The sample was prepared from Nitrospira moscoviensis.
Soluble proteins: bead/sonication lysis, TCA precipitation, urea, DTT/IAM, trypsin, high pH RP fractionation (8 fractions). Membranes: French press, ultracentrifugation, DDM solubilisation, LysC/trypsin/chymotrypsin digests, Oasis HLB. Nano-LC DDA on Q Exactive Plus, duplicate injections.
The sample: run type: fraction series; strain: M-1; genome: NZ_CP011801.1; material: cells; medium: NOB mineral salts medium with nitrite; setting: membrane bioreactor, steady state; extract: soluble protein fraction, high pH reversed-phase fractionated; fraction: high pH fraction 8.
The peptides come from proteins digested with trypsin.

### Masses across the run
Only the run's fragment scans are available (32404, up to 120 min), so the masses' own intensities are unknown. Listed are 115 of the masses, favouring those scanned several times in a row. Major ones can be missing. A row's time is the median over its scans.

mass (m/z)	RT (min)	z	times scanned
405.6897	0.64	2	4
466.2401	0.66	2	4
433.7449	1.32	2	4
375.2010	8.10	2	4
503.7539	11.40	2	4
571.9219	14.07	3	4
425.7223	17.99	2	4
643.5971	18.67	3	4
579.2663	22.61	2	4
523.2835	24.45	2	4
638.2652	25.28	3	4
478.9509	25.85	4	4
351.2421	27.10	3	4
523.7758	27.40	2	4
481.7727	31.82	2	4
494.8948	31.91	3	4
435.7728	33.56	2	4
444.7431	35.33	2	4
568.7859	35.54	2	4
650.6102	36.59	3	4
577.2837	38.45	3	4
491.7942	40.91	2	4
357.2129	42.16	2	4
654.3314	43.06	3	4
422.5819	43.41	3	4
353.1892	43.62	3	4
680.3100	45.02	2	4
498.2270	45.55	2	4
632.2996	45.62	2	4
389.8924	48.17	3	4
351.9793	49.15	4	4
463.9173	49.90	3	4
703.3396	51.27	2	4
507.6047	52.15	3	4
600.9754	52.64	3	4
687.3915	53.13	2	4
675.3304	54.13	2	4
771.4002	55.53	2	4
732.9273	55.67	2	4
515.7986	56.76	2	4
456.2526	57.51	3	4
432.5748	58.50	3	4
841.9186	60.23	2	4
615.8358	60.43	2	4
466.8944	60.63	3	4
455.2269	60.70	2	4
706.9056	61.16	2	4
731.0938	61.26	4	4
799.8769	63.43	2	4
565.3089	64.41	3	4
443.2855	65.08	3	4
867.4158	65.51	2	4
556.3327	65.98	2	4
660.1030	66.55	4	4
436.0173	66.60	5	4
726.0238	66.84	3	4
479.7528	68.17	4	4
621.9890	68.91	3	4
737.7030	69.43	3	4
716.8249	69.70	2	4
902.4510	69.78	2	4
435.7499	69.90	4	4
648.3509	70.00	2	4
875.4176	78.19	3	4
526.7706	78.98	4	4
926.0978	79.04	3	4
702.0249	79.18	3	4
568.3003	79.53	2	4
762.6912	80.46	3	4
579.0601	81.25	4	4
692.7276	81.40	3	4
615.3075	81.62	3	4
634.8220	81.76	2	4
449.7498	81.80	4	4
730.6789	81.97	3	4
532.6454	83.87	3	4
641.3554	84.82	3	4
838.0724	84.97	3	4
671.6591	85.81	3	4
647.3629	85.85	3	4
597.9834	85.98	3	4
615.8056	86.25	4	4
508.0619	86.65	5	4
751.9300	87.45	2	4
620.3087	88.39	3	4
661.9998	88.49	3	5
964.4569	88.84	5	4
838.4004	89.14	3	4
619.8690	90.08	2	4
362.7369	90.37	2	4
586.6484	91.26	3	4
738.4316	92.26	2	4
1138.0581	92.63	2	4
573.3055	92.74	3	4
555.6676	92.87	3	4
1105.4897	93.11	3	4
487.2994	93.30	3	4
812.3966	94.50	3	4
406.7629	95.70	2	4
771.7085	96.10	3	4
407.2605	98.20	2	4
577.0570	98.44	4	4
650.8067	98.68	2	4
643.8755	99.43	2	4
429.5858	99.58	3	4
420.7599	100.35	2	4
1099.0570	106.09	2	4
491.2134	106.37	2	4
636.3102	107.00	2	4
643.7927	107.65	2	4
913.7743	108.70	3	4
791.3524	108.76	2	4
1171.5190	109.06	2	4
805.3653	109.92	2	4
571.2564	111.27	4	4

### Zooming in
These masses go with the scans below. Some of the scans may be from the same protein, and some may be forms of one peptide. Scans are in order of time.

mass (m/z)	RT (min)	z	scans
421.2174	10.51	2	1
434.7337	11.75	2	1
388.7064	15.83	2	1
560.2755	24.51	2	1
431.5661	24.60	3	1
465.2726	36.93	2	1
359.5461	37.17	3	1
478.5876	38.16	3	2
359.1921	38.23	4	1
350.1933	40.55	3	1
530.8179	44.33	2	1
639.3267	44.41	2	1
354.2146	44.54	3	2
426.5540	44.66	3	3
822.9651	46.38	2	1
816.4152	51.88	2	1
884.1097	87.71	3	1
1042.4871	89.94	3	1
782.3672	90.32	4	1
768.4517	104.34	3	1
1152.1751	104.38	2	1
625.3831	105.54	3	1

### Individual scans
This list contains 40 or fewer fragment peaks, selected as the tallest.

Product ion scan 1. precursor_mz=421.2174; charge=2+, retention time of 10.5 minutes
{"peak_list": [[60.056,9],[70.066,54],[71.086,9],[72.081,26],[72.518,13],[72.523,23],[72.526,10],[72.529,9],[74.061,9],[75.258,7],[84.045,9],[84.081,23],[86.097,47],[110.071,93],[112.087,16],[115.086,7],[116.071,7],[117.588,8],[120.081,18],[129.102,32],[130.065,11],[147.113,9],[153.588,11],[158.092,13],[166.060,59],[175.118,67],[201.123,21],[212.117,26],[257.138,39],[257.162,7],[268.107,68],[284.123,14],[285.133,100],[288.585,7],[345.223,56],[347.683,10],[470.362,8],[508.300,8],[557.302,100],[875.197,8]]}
Possible identities:
1. FHPDAVR, 95%
Protein: Cobalt-precorrin-8X methylmutase (cbiC, A0A0K2GAX8)
Peaks accounted for: y1 at 175.118, y3 at 345.223, y5 at 557.302, y6++ at 347.683, b2 at 285.133, y1-NH3 at 158.092, y2-NH3 at 257.162, a2 at 257.138, internal PDA at 284.123, immonium P at 70.066, immonium V at 72.081, immonium H at 110.071, immonium R-NH3 at 112.087, immonium F at 120.081

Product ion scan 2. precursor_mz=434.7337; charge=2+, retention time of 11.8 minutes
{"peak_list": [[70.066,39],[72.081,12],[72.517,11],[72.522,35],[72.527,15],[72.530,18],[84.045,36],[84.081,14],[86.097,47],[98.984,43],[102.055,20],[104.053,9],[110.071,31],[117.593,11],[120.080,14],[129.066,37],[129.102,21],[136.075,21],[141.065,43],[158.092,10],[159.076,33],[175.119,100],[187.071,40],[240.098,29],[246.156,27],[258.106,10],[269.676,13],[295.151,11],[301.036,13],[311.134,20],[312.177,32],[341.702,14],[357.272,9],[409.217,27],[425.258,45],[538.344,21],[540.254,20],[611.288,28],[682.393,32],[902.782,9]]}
Possible identities:
1. ADGSLLHR, 99%
Protein: DUF5666 domain-containing protein (NITMOv2_4586, A0A0K2GJD1)
Peaks accounted for: y1 at 175.119, y2 at 312.177, y3 at 425.258, y4 at 538.344, y4++ at 269.676, y6 at 682.393, y6++ at 341.702, b2 at 187.071, y1-NH3 at 158.092, y2-NH3 at 295.151, a2 at 159.076, immonium L/I at 86.097, immonium H at 110.071

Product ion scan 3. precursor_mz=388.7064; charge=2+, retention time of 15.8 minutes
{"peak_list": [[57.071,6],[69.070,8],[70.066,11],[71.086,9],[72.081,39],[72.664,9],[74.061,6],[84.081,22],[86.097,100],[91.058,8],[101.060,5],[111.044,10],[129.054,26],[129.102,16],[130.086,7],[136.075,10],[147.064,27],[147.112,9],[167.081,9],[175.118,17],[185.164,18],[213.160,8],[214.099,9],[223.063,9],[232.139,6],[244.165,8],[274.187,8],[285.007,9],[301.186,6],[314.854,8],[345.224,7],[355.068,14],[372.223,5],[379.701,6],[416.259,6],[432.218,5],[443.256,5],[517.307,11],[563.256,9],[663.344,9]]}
Possible identities:
1. QMTALGR, 99%
Protein: Cobalt-precorrin-8X methylmutase (cbiC, A0A0K2GAX8)
Peaks accounted for: y1 at 175.118, y2 at 232.139, y3 at 345.224, y4 at 416.259, y5 at 517.307, precursor-H2O++ at 379.701, immonium T at 74.061, immonium L/I at 86.097
Likely also present: IGYAAGPK (2+, m/z 388.72): y1 at 147.112, y2 at 244.165, y3 at 301.186, y4 at 372.223, y5 at 443.256, y7 at 663.344

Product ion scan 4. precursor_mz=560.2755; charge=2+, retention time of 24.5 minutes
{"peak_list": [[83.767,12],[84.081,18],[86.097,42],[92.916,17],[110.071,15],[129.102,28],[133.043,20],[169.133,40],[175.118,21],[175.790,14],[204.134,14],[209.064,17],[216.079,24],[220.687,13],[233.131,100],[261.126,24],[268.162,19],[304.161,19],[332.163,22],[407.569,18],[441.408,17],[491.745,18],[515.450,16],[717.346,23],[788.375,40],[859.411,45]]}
Possible identities:
1. M(+15.99)IAAGLNEER, 99%
Protein: Cobalt-precorrin-8X methylmutase (cbiC, A0A0K2GAX8)
Peaks accounted for: y1 at 175.118, y2 at 304.161, y6 at 717.346, y7 at 788.375, y8 at 859.411, b2 at 261.126, b3 at 332.163, b3-CH4SO at 268.162, a2 at 233.131, immonium L/I at 86.097

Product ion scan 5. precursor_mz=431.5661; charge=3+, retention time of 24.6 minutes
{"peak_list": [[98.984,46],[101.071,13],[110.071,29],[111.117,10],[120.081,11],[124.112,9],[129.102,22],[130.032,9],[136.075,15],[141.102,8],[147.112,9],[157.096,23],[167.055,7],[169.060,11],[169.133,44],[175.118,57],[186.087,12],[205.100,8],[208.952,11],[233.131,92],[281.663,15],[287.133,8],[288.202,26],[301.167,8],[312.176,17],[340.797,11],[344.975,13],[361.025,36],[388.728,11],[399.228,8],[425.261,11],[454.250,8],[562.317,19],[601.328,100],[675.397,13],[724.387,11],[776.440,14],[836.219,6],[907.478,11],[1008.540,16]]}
Possible identities:
1. VGQTMTLHIHR, 99%
Protein: DUF5666 domain-containing protein (NITMOv2_4586, A0A0K2GJD1)
Peaks accounted for: y1 at 175.118, y2 at 312.176, y3 at 425.261, y4 at 562.317, y4++ at 281.663, y5 at 675.397, y6 at 776.440, y6++ at 388.728, y7++ at 454.250, y8 at 1008.540, b2 at 157.096, a2 at 129.102, internal GQT at 287.133, immonium Q at 101.071, immonium H at 110.071

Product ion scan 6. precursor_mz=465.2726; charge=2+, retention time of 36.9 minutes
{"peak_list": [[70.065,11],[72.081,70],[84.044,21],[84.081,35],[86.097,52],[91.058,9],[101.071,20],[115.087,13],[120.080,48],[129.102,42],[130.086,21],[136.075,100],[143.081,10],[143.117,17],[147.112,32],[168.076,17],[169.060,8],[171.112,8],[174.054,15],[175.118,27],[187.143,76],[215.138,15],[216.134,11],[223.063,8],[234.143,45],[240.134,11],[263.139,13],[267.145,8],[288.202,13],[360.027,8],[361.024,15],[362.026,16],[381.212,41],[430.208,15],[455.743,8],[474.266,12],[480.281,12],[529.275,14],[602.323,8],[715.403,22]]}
Possible identities:
1. TILQAVER, 98%
Protein: Histidinol dehydrogenase (hisD, A0A0K2G8J1)
Peaks accounted for: y1 at 175.118, y4 at 474.266, y5 at 602.323, y6 at 715.403, b2 at 215.138, a2 at 187.143, immonium V at 72.081, immonium E-H2O at 84.044, immonium L/I at 86.097, immonium Q at 101.071

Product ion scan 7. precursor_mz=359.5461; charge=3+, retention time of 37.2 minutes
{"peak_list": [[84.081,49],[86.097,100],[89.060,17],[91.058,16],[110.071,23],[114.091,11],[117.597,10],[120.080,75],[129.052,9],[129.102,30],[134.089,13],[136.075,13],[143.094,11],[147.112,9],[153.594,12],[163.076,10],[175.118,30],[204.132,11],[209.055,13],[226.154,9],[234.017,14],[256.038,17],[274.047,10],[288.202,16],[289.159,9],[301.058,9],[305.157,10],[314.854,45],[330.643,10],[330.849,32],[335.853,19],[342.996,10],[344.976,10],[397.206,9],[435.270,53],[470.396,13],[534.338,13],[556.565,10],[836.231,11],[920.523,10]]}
Possible identities:
1. M(+15.99)KPGIVFLR, 95%
Protein: DUF5666 domain-containing protein (NITMOv2_4586, A0A0K2GJD1)
Peaks accounted for: y1 at 175.118, y2 at 288.202, y3 at 435.270, y4 at 534.338, immonium K-NH3 at 84.081, immonium L/I at 86.097, immonium F at 120.080

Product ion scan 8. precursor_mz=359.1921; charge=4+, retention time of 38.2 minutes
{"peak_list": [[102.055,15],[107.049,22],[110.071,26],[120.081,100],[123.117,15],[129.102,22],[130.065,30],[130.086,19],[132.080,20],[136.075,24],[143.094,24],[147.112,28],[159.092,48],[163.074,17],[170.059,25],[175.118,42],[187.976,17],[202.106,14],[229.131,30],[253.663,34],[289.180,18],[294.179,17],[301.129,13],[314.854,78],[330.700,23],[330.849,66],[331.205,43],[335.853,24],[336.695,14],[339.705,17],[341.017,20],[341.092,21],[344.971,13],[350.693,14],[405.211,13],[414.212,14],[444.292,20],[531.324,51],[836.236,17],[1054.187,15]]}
Possible identities:
1. RVIHATADFEFK, 90%
Protein: Cobalt-precorrin-8X methylmutase (cbiC, A0A0K2GAX8)
Peaks accounted for: y1 at 147.112, y2 at 294.179, b4++ at 253.663, b5++ at 289.180, b6++ at 339.705, y1-H2O at 129.102, y1-NH3 at 130.086, y3-H2O at 405.211, b2-NH3++ at 120.081, b6-H2O++ at 330.700, immonium E at 102.055, immonium H at 110.071

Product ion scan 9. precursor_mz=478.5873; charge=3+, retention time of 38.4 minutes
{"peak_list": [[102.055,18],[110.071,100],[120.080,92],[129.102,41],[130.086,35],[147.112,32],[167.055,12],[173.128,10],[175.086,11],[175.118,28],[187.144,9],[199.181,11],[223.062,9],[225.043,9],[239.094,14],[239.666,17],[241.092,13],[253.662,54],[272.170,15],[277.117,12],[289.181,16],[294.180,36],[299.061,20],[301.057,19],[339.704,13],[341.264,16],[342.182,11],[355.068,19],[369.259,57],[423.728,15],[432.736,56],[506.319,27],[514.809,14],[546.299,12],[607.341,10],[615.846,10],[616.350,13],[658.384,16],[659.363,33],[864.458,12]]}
The same neutral mass as scan 8, at another charge and at about the same time. The peaks in common include scan 8's b4++, b5++, b6++, y1 and y2.
Possible identities:
1. RVIHATADFEFK, 99%
Protein: Cobalt-precorrin-8X methylmutase (cbiC, A0A0K2GAX8)
Peaks accounted for: y1 at 147.112, y2 at 294.180, b3 at 369.259, b4 at 506.319, b4++ at 253.662, b5++ at 289.181, b6++ at 339.704, b8 at 864.458, b8++ at 432.736, y1-H2O at 129.102, y1-NH3 at 130.086, b2-NH3++ at 120.080, b8-H2O++ at 423.728, a3 at 341.264, internal FE at 277.117, immonium E at 102.055, immonium H at 110.071

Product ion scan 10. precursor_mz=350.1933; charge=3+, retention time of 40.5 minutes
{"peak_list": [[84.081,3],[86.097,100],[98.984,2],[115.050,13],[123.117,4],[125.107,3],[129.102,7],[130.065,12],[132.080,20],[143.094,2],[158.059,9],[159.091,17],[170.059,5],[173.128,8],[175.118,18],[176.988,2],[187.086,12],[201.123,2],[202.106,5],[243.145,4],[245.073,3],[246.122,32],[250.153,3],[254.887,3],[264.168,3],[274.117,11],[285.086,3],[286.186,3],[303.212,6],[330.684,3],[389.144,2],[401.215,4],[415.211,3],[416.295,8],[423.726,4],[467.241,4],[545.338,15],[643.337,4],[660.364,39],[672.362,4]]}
Possible identities: unidentified

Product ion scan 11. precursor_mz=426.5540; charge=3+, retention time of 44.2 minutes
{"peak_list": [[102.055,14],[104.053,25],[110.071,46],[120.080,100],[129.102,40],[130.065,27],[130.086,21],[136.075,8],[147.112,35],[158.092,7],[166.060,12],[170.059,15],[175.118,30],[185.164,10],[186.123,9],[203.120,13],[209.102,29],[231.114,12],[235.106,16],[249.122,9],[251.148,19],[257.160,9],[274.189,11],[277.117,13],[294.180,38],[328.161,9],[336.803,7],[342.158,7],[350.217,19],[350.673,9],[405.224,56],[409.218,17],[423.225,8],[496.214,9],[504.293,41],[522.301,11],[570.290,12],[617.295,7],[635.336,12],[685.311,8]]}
Compared with scan 9, this peptide measures about 156.10 Da lighter. The peaks in common include that scan's y1 and y2. Shifted by that mass: scan 9's b4 to 350.217 (b3 here).
Possible identities:
1. VIHATADFEFK, 99%
Protein: Cobalt-precorrin-8X methylmutase (cbiC, A0A0K2GAX8)
Peaks accounted for: y1 at 147.112, y2 at 294.180, y3 at 423.225, y4 at 570.290, y5 at 685.311, b3 at 350.217, b5 at 522.301, y1-H2O at 129.102, y1-NH3 at 130.086, b5-H2O at 504.293, a2 at 185.164, internal HA at 209.102, internal FE-CO at 249.122, internal IH at 251.148, internal FE at 277.117, immonium E at 102.055, immonium H at 110.071, immonium F at 120.080

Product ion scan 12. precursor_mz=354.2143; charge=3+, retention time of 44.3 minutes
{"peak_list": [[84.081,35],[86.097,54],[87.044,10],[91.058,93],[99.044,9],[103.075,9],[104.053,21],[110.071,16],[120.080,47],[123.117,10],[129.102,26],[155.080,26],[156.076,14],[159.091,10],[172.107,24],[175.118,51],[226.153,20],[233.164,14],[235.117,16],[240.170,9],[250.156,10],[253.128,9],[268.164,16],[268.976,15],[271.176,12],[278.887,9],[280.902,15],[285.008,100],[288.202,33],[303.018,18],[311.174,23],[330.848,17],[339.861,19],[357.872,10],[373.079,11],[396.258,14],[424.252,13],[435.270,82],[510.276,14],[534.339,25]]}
Against scan 7, the neutral mass is about 16.00 Da lighter. Shared peaks include that scan's y1, y2, y3 and y4.
Possible identities:
1. MKPGIVFLR, 99%
Protein: DUF5666 domain-containing protein (NITMOv2_4586, A0A0K2GJD1)
Peaks accounted for: y1 at 175.118, y2 at 288.202, y3 at 435.270, y4 at 534.339, y2-NH3 at 271.176, b5-NH3 at 510.276, internal PGI at 268.164, internal KPGI at 396.258, immonium K-NH3 at 84.081, immonium L/I at 86.097, immonium M at 104.053, immonium F at 120.080

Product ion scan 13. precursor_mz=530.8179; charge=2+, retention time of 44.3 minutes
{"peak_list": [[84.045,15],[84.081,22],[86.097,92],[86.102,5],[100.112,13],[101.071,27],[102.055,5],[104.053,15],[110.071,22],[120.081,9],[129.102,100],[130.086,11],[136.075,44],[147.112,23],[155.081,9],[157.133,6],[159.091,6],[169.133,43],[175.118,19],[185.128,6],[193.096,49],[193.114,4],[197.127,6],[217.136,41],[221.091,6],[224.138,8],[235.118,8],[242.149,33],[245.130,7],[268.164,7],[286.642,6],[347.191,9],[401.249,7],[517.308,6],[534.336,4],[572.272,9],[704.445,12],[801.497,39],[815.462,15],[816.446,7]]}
Possible identities:
1. MKPGIVFLR, 99%
Protein: DUF5666 domain-containing protein (NITMOv2_4586, A0A0K2GJD1)
Peaks accounted for: y1 at 175.118, y4 at 534.336, y6 at 704.445, y7 at 801.497, y7++ at 401.249, y4-NH3 at 517.308, internal PGI at 268.164, immonium K-NH3 at 84.081, immonium L/I at 86.097, immonium M at 104.053, immonium F at 120.081

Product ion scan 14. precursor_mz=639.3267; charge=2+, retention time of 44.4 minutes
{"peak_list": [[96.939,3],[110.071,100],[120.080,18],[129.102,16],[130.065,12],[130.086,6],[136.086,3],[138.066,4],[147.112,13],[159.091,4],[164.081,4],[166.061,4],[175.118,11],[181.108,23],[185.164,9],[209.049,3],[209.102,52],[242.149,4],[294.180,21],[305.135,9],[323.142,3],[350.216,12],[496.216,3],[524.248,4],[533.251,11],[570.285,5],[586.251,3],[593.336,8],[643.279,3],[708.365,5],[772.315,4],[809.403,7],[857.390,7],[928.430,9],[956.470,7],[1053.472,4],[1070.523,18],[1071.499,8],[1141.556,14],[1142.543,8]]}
Same neutral mass as scan 11, at another charge and at about the same time. Shared peaks include scan 11's b3, y1, y2 and y4.
Possible identities:
1. VIHATADFEFK, 99%
Protein: Cobalt-precorrin-8X methylmutase (cbiC, A0A0K2GAX8)
Peaks accounted for: y1 at 147.112, y2 at 294.180, y4 at 570.285, y7 at 857.390, y8 at 928.430, y9++ at 533.251, b3 at 350.216, b6 at 593.336, b7 at 708.365, y1-H2O at 129.102, y1-NH3 at 130.086, y9-H2O++ at 524.248, a2 at 185.164, internal HA-CO at 181.108, internal HA at 209.102, immonium H at 110.071, immonium F at 120.080

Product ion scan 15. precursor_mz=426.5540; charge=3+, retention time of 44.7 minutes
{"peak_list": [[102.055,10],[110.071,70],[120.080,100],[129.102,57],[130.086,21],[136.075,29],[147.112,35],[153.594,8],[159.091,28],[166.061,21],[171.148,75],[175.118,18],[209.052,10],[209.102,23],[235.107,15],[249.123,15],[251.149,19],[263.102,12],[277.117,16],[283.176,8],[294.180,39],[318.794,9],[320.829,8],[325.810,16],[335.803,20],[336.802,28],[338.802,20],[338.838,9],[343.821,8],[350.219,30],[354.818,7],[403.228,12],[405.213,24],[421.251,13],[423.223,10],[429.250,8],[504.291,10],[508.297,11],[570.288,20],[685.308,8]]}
Same precursor as scan 11 and at about the same time. The peaks in common include scan 11's b3, y1, y2, y3, y4 and y5.
Possible identities:
1. VIHATADFEFK, 99%
Protein: Cobalt-precorrin-8X methylmutase (cbiC, A0A0K2GAX8)
Peaks accounted for: y1 at 147.112, y2 at 294.180, y3 at 423.223, y4 at 570.288, y5 at 685.308, b3 at 350.219, b4 at 421.251, y1-H2O at 129.102, y1-NH3 at 130.086, y3-H2O at 405.213, b5-H2O at 504.291, internal HA at 209.102, internal DF-CO at 235.107, internal FE-CO at 249.123, internal IH at 251.149, internal DF at 263.102, internal FE at 277.117, immonium E at 102.055, immonium H at 110.071, immonium F at 120.080

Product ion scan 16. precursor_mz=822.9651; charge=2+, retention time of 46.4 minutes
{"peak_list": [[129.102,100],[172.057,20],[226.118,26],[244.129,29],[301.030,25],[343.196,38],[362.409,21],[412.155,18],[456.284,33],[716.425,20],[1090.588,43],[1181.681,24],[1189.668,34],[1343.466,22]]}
Possible identities:
1. VDKIVGPGNIYVATAK, 60%
2. something else, 40%
Protein: Histidinol dehydrogenase (hisD, A0A0K2G8J1), if the peptide is right
Peaks accounted for: y11 at 1090.588, y12 at 1189.668, b3 at 343.196, b4 at 456.284, y1-H2O at 129.102, internal ATA-H2O at 226.118, internal ATA at 244.129

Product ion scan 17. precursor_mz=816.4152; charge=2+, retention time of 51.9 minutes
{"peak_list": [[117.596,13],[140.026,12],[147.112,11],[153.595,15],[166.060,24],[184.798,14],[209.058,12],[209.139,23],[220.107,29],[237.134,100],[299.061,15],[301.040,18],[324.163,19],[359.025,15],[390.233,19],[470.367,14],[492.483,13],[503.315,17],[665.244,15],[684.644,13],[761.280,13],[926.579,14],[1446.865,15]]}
Possible identities:
1. VHSFISDEDVIATAK, 90%
Protein: Cobalt-precorrin-8X methylmutase (cbiC, A0A0K2GAX8)
Peaks accounted for: y1 at 147.112, y4 at 390.233, y5 at 503.315, b2 at 237.134, b3 at 324.163, a2 at 209.139

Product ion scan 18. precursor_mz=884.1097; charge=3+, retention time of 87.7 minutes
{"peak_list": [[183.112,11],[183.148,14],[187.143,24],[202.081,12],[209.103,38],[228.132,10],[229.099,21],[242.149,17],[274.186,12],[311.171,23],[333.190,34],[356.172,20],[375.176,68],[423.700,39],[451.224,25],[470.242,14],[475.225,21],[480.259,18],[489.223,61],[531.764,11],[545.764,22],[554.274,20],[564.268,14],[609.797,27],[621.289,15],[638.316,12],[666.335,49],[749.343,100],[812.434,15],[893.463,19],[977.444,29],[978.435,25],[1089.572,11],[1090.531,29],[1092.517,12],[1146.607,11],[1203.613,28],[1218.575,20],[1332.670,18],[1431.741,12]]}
Possible identities: not identified
Several fragments fit a peptide of similar m/z: AHFAHGQPMLQVEGGPVNIWFWK (3+, m/z 883.77): b2 at 209.103, y2 at 333.190, b3 at 356.172, y3 at 480.259, b5 at 564.268, b6 at 621.289, y4 at 666.335, b7 at 749.343, y6 at 893.463, b9 at 977.444, b10 at 1090.531, y9 at 1146.607, y11 at 1332.670, y12 at 1431.741

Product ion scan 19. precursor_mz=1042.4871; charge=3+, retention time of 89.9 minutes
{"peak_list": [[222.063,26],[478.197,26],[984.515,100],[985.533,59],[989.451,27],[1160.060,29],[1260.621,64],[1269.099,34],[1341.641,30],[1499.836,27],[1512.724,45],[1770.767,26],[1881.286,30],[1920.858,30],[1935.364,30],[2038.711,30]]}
Possible identities:
1. SIEDGSFAIIDHEAGAHDFEPAEWQVVR, 60%
2. something else, 40%
Protein: Cobalt-precorrin-8X methylmutase (cbiC, A0A0K2GAX8), if the peptide is right
Peaks accounted for: y8 at 984.515, y10 at 1260.621, y17++ at 989.451, y20++ at 1160.060, y22++ at 1269.099

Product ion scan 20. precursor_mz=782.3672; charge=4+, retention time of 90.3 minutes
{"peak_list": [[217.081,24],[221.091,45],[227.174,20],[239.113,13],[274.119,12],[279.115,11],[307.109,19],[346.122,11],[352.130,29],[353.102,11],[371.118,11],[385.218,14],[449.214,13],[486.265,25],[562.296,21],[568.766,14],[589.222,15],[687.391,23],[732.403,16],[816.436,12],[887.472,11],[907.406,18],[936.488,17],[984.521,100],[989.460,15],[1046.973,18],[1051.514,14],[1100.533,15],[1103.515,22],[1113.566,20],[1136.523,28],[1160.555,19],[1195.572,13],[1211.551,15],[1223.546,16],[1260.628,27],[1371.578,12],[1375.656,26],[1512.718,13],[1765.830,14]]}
Possible identities:
1. SIEDGSFAIIDHEAGAHDFEPAEWQVVR as its M+1 isotope, 90%
Protein: Cobalt-precorrin-8X methylmutase (cbiC, A0A0K2GAX8)
Peaks accounted for: y5 at 687.391, y6 at 816.436, y7 at 887.472, y8 at 984.521, y9 at 1113.566, y10 at 1260.628, y11 at 1375.656, y12 at 1512.718, y17++ at 989.460, y18++ at 1046.973, y19++ at 1103.515, y21++ at 1195.572

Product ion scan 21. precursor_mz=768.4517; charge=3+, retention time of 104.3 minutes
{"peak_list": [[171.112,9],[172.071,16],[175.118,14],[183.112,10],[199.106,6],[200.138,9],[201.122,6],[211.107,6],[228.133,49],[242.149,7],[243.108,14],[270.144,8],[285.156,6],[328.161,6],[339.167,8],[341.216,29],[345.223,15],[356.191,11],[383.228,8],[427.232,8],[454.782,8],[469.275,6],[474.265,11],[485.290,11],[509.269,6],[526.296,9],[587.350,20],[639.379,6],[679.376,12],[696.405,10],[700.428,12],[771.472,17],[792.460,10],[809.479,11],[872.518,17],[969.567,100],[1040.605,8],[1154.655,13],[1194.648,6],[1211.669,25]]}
Possible identities:
1. LNLLNGAIVAIGNAPTALLEVAR, 99%
Protein: Cobalt-precorrin-8X methylmutase (cbiC, A0A0K2GAX8)
Peaks accounted for: y1 at 175.118, y3 at 345.223, y4 at 474.265, y5 at 587.350, y6 at 700.428, y7 at 771.472, y8 at 872.518, y9 at 969.567, y9++ at 485.290, y10 at 1040.605, y11 at 1154.655, y12 at 1211.669, b2 at 228.133, b3 at 341.216, b7 at 696.405, b8 at 809.479, y12-NH3 at 1194.648, b2-NH3 at 211.107, b7-NH3 at 679.376, b8-NH3 at 792.460, a2 at 200.138, internal VA at 171.112, internal NG at 172.071, internal PT at 199.106, internal GAI at 242.149, internal NGA at 243.108, internal APT at 270.144, internal LNG at 285.156, internal LNGA at 356.191, internal PTAL at 383.228

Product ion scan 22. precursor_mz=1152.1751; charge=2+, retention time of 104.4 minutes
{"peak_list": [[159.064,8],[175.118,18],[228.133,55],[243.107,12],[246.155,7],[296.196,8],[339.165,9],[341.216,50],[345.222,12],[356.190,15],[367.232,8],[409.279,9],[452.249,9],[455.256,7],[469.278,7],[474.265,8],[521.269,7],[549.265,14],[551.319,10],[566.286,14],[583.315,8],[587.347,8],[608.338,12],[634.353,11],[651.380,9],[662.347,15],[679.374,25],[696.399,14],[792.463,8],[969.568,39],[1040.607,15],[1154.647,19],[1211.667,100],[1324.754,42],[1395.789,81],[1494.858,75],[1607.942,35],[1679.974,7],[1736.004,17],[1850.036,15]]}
The same neutral mass as scan 21, in a different charge state and at about the same time. The peaks in common include that scan's y1, y3, y4, y5, y9, y10, y11 and y12.
Possible identities:
1. LNLLNGAIVAIGNAPTALLEVAR, 99%
Protein: Cobalt-precorrin-8X methylmutase (cbiC, A0A0K2GAX8)
Peaks accounted for: y1 at 175.118, y2 at 246.155, y3 at 345.222, y4 at 474.265, y5 at 587.347, y9 at 969.568, y10 at 1040.607, y11 at 1154.647, y12 at 1211.667, y13 at 1324.754, y14 at 1395.789, y15 at 1494.858, y16 at 1607.942, y18 at 1736.004, y19 at 1850.036, b2 at 228.133, b3 at 341.216, b7 at 696.399, b5-NH3 at 551.319, b6-NH3 at 608.338, b7-NH3 at 679.374, b8-NH3 at 792.463, internal NGA at 243.107, internal LNGA at 356.190, internal NLLN at 455.256

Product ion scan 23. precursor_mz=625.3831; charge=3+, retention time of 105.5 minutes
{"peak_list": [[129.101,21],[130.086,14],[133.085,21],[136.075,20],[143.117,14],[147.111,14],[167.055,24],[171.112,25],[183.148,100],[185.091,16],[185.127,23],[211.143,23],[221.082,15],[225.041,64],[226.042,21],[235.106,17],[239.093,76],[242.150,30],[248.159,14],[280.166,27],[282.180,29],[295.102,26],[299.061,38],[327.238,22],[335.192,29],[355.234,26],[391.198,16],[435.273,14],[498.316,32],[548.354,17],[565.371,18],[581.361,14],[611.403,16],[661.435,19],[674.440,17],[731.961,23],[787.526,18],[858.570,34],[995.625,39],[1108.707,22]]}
Possible identities:
1. GGSPIAVAIIHALLLLSTK, 99%
Protein: Cobalt-precorrin-8X methylmutase (cbiC, A0A0K2GAX8)
Peaks accounted for: y1 at 147.111, y2 at 248.159, y3 at 335.192, y6 at 674.440, y7 at 787.526, y8 at 858.570, y9 at 995.625, y9++ at 498.316, y10 at 1108.707, y11++ at 611.403, y14++ at 731.961, y1-H2O at 129.101, y1-NH3 at 130.086, internal AVA at 242.150, internal PIA at 282.180, internal IAVA at 355.234, internal AIIH at 435.273, internal PIAVAI at 565.371

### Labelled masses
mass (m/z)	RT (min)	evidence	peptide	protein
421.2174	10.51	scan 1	FHPDAVR	cbiC
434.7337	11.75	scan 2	ADGSLLHR	DUF5666 domain-containing protein (A0A0K2GJD1)
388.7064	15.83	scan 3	QMTALGR	cbiC
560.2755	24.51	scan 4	M(+15.99)IAAGLNEER	cbiC
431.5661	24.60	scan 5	VGQTMTLHIHR	DUF5666 domain-containing protein (A0A0K2GJD1)
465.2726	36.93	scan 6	TILQAVER	hisD
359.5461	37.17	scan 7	M(+15.99)KPGIVFLR	DUF5666 domain-containing protein (A0A0K2GJD1)
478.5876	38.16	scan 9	RVIHATADFEFK	cbiC
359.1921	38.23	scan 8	RVIHATADFEFK	cbiC
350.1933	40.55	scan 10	not assigned	-
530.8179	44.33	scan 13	MKPGIVFLR	DUF5666 domain-containing protein (A0A0K2GJD1)
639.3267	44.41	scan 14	VIHATADFEFK	cbiC
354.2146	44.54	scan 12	MKPGIVFLR	DUF5666 domain-containing protein (A0A0K2GJD1)
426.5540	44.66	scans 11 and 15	VIHATADFEFK	cbiC
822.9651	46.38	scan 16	VDKIVGPGNIYVATAK (uncertain)	hisD, if the peptide is right
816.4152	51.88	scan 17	VHSFISDEDVIATAK	cbiC
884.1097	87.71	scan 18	not assigned	-
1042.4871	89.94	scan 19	SIEDGSFAIIDHEAGAHDFEPAEWQVVR (uncertain)	cbiC, if the peptide is right
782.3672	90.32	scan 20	SIEDGSFAIIDHEAGAHDFEPAEWQVVR as its M+1 isotope	cbiC
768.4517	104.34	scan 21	LNLLNGAIVAIGNAPTALLEVAR	cbiC
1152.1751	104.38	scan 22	LNLLNGAIVAIGNAPTALLEVAR	cbiC
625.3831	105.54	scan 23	GGSPIAVAIIHALLLLSTK	cbiC

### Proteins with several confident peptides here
- Scans 1, 3, 4, 8, 9, 11, 14, 15, 17, 20, 21, 22 and 23: 9 peptides of Cobalt-precorrin-8X methylmutase (cbiC, A0A0K2GAX8). These scans cover residues 6-52, 57-63, 81-90, 98-112, 129-151 and 195-213 of its 216 residues. Scan 19 may belong here too.
- Scans 2, 5, 7, 12 and 13: 3 peptides of DUF5666 domain-containing protein (NITMOv2_4586, A0A0K2GJD1). These scans cover residues 67-75, 115-122 and 237-247 of its 327 residues.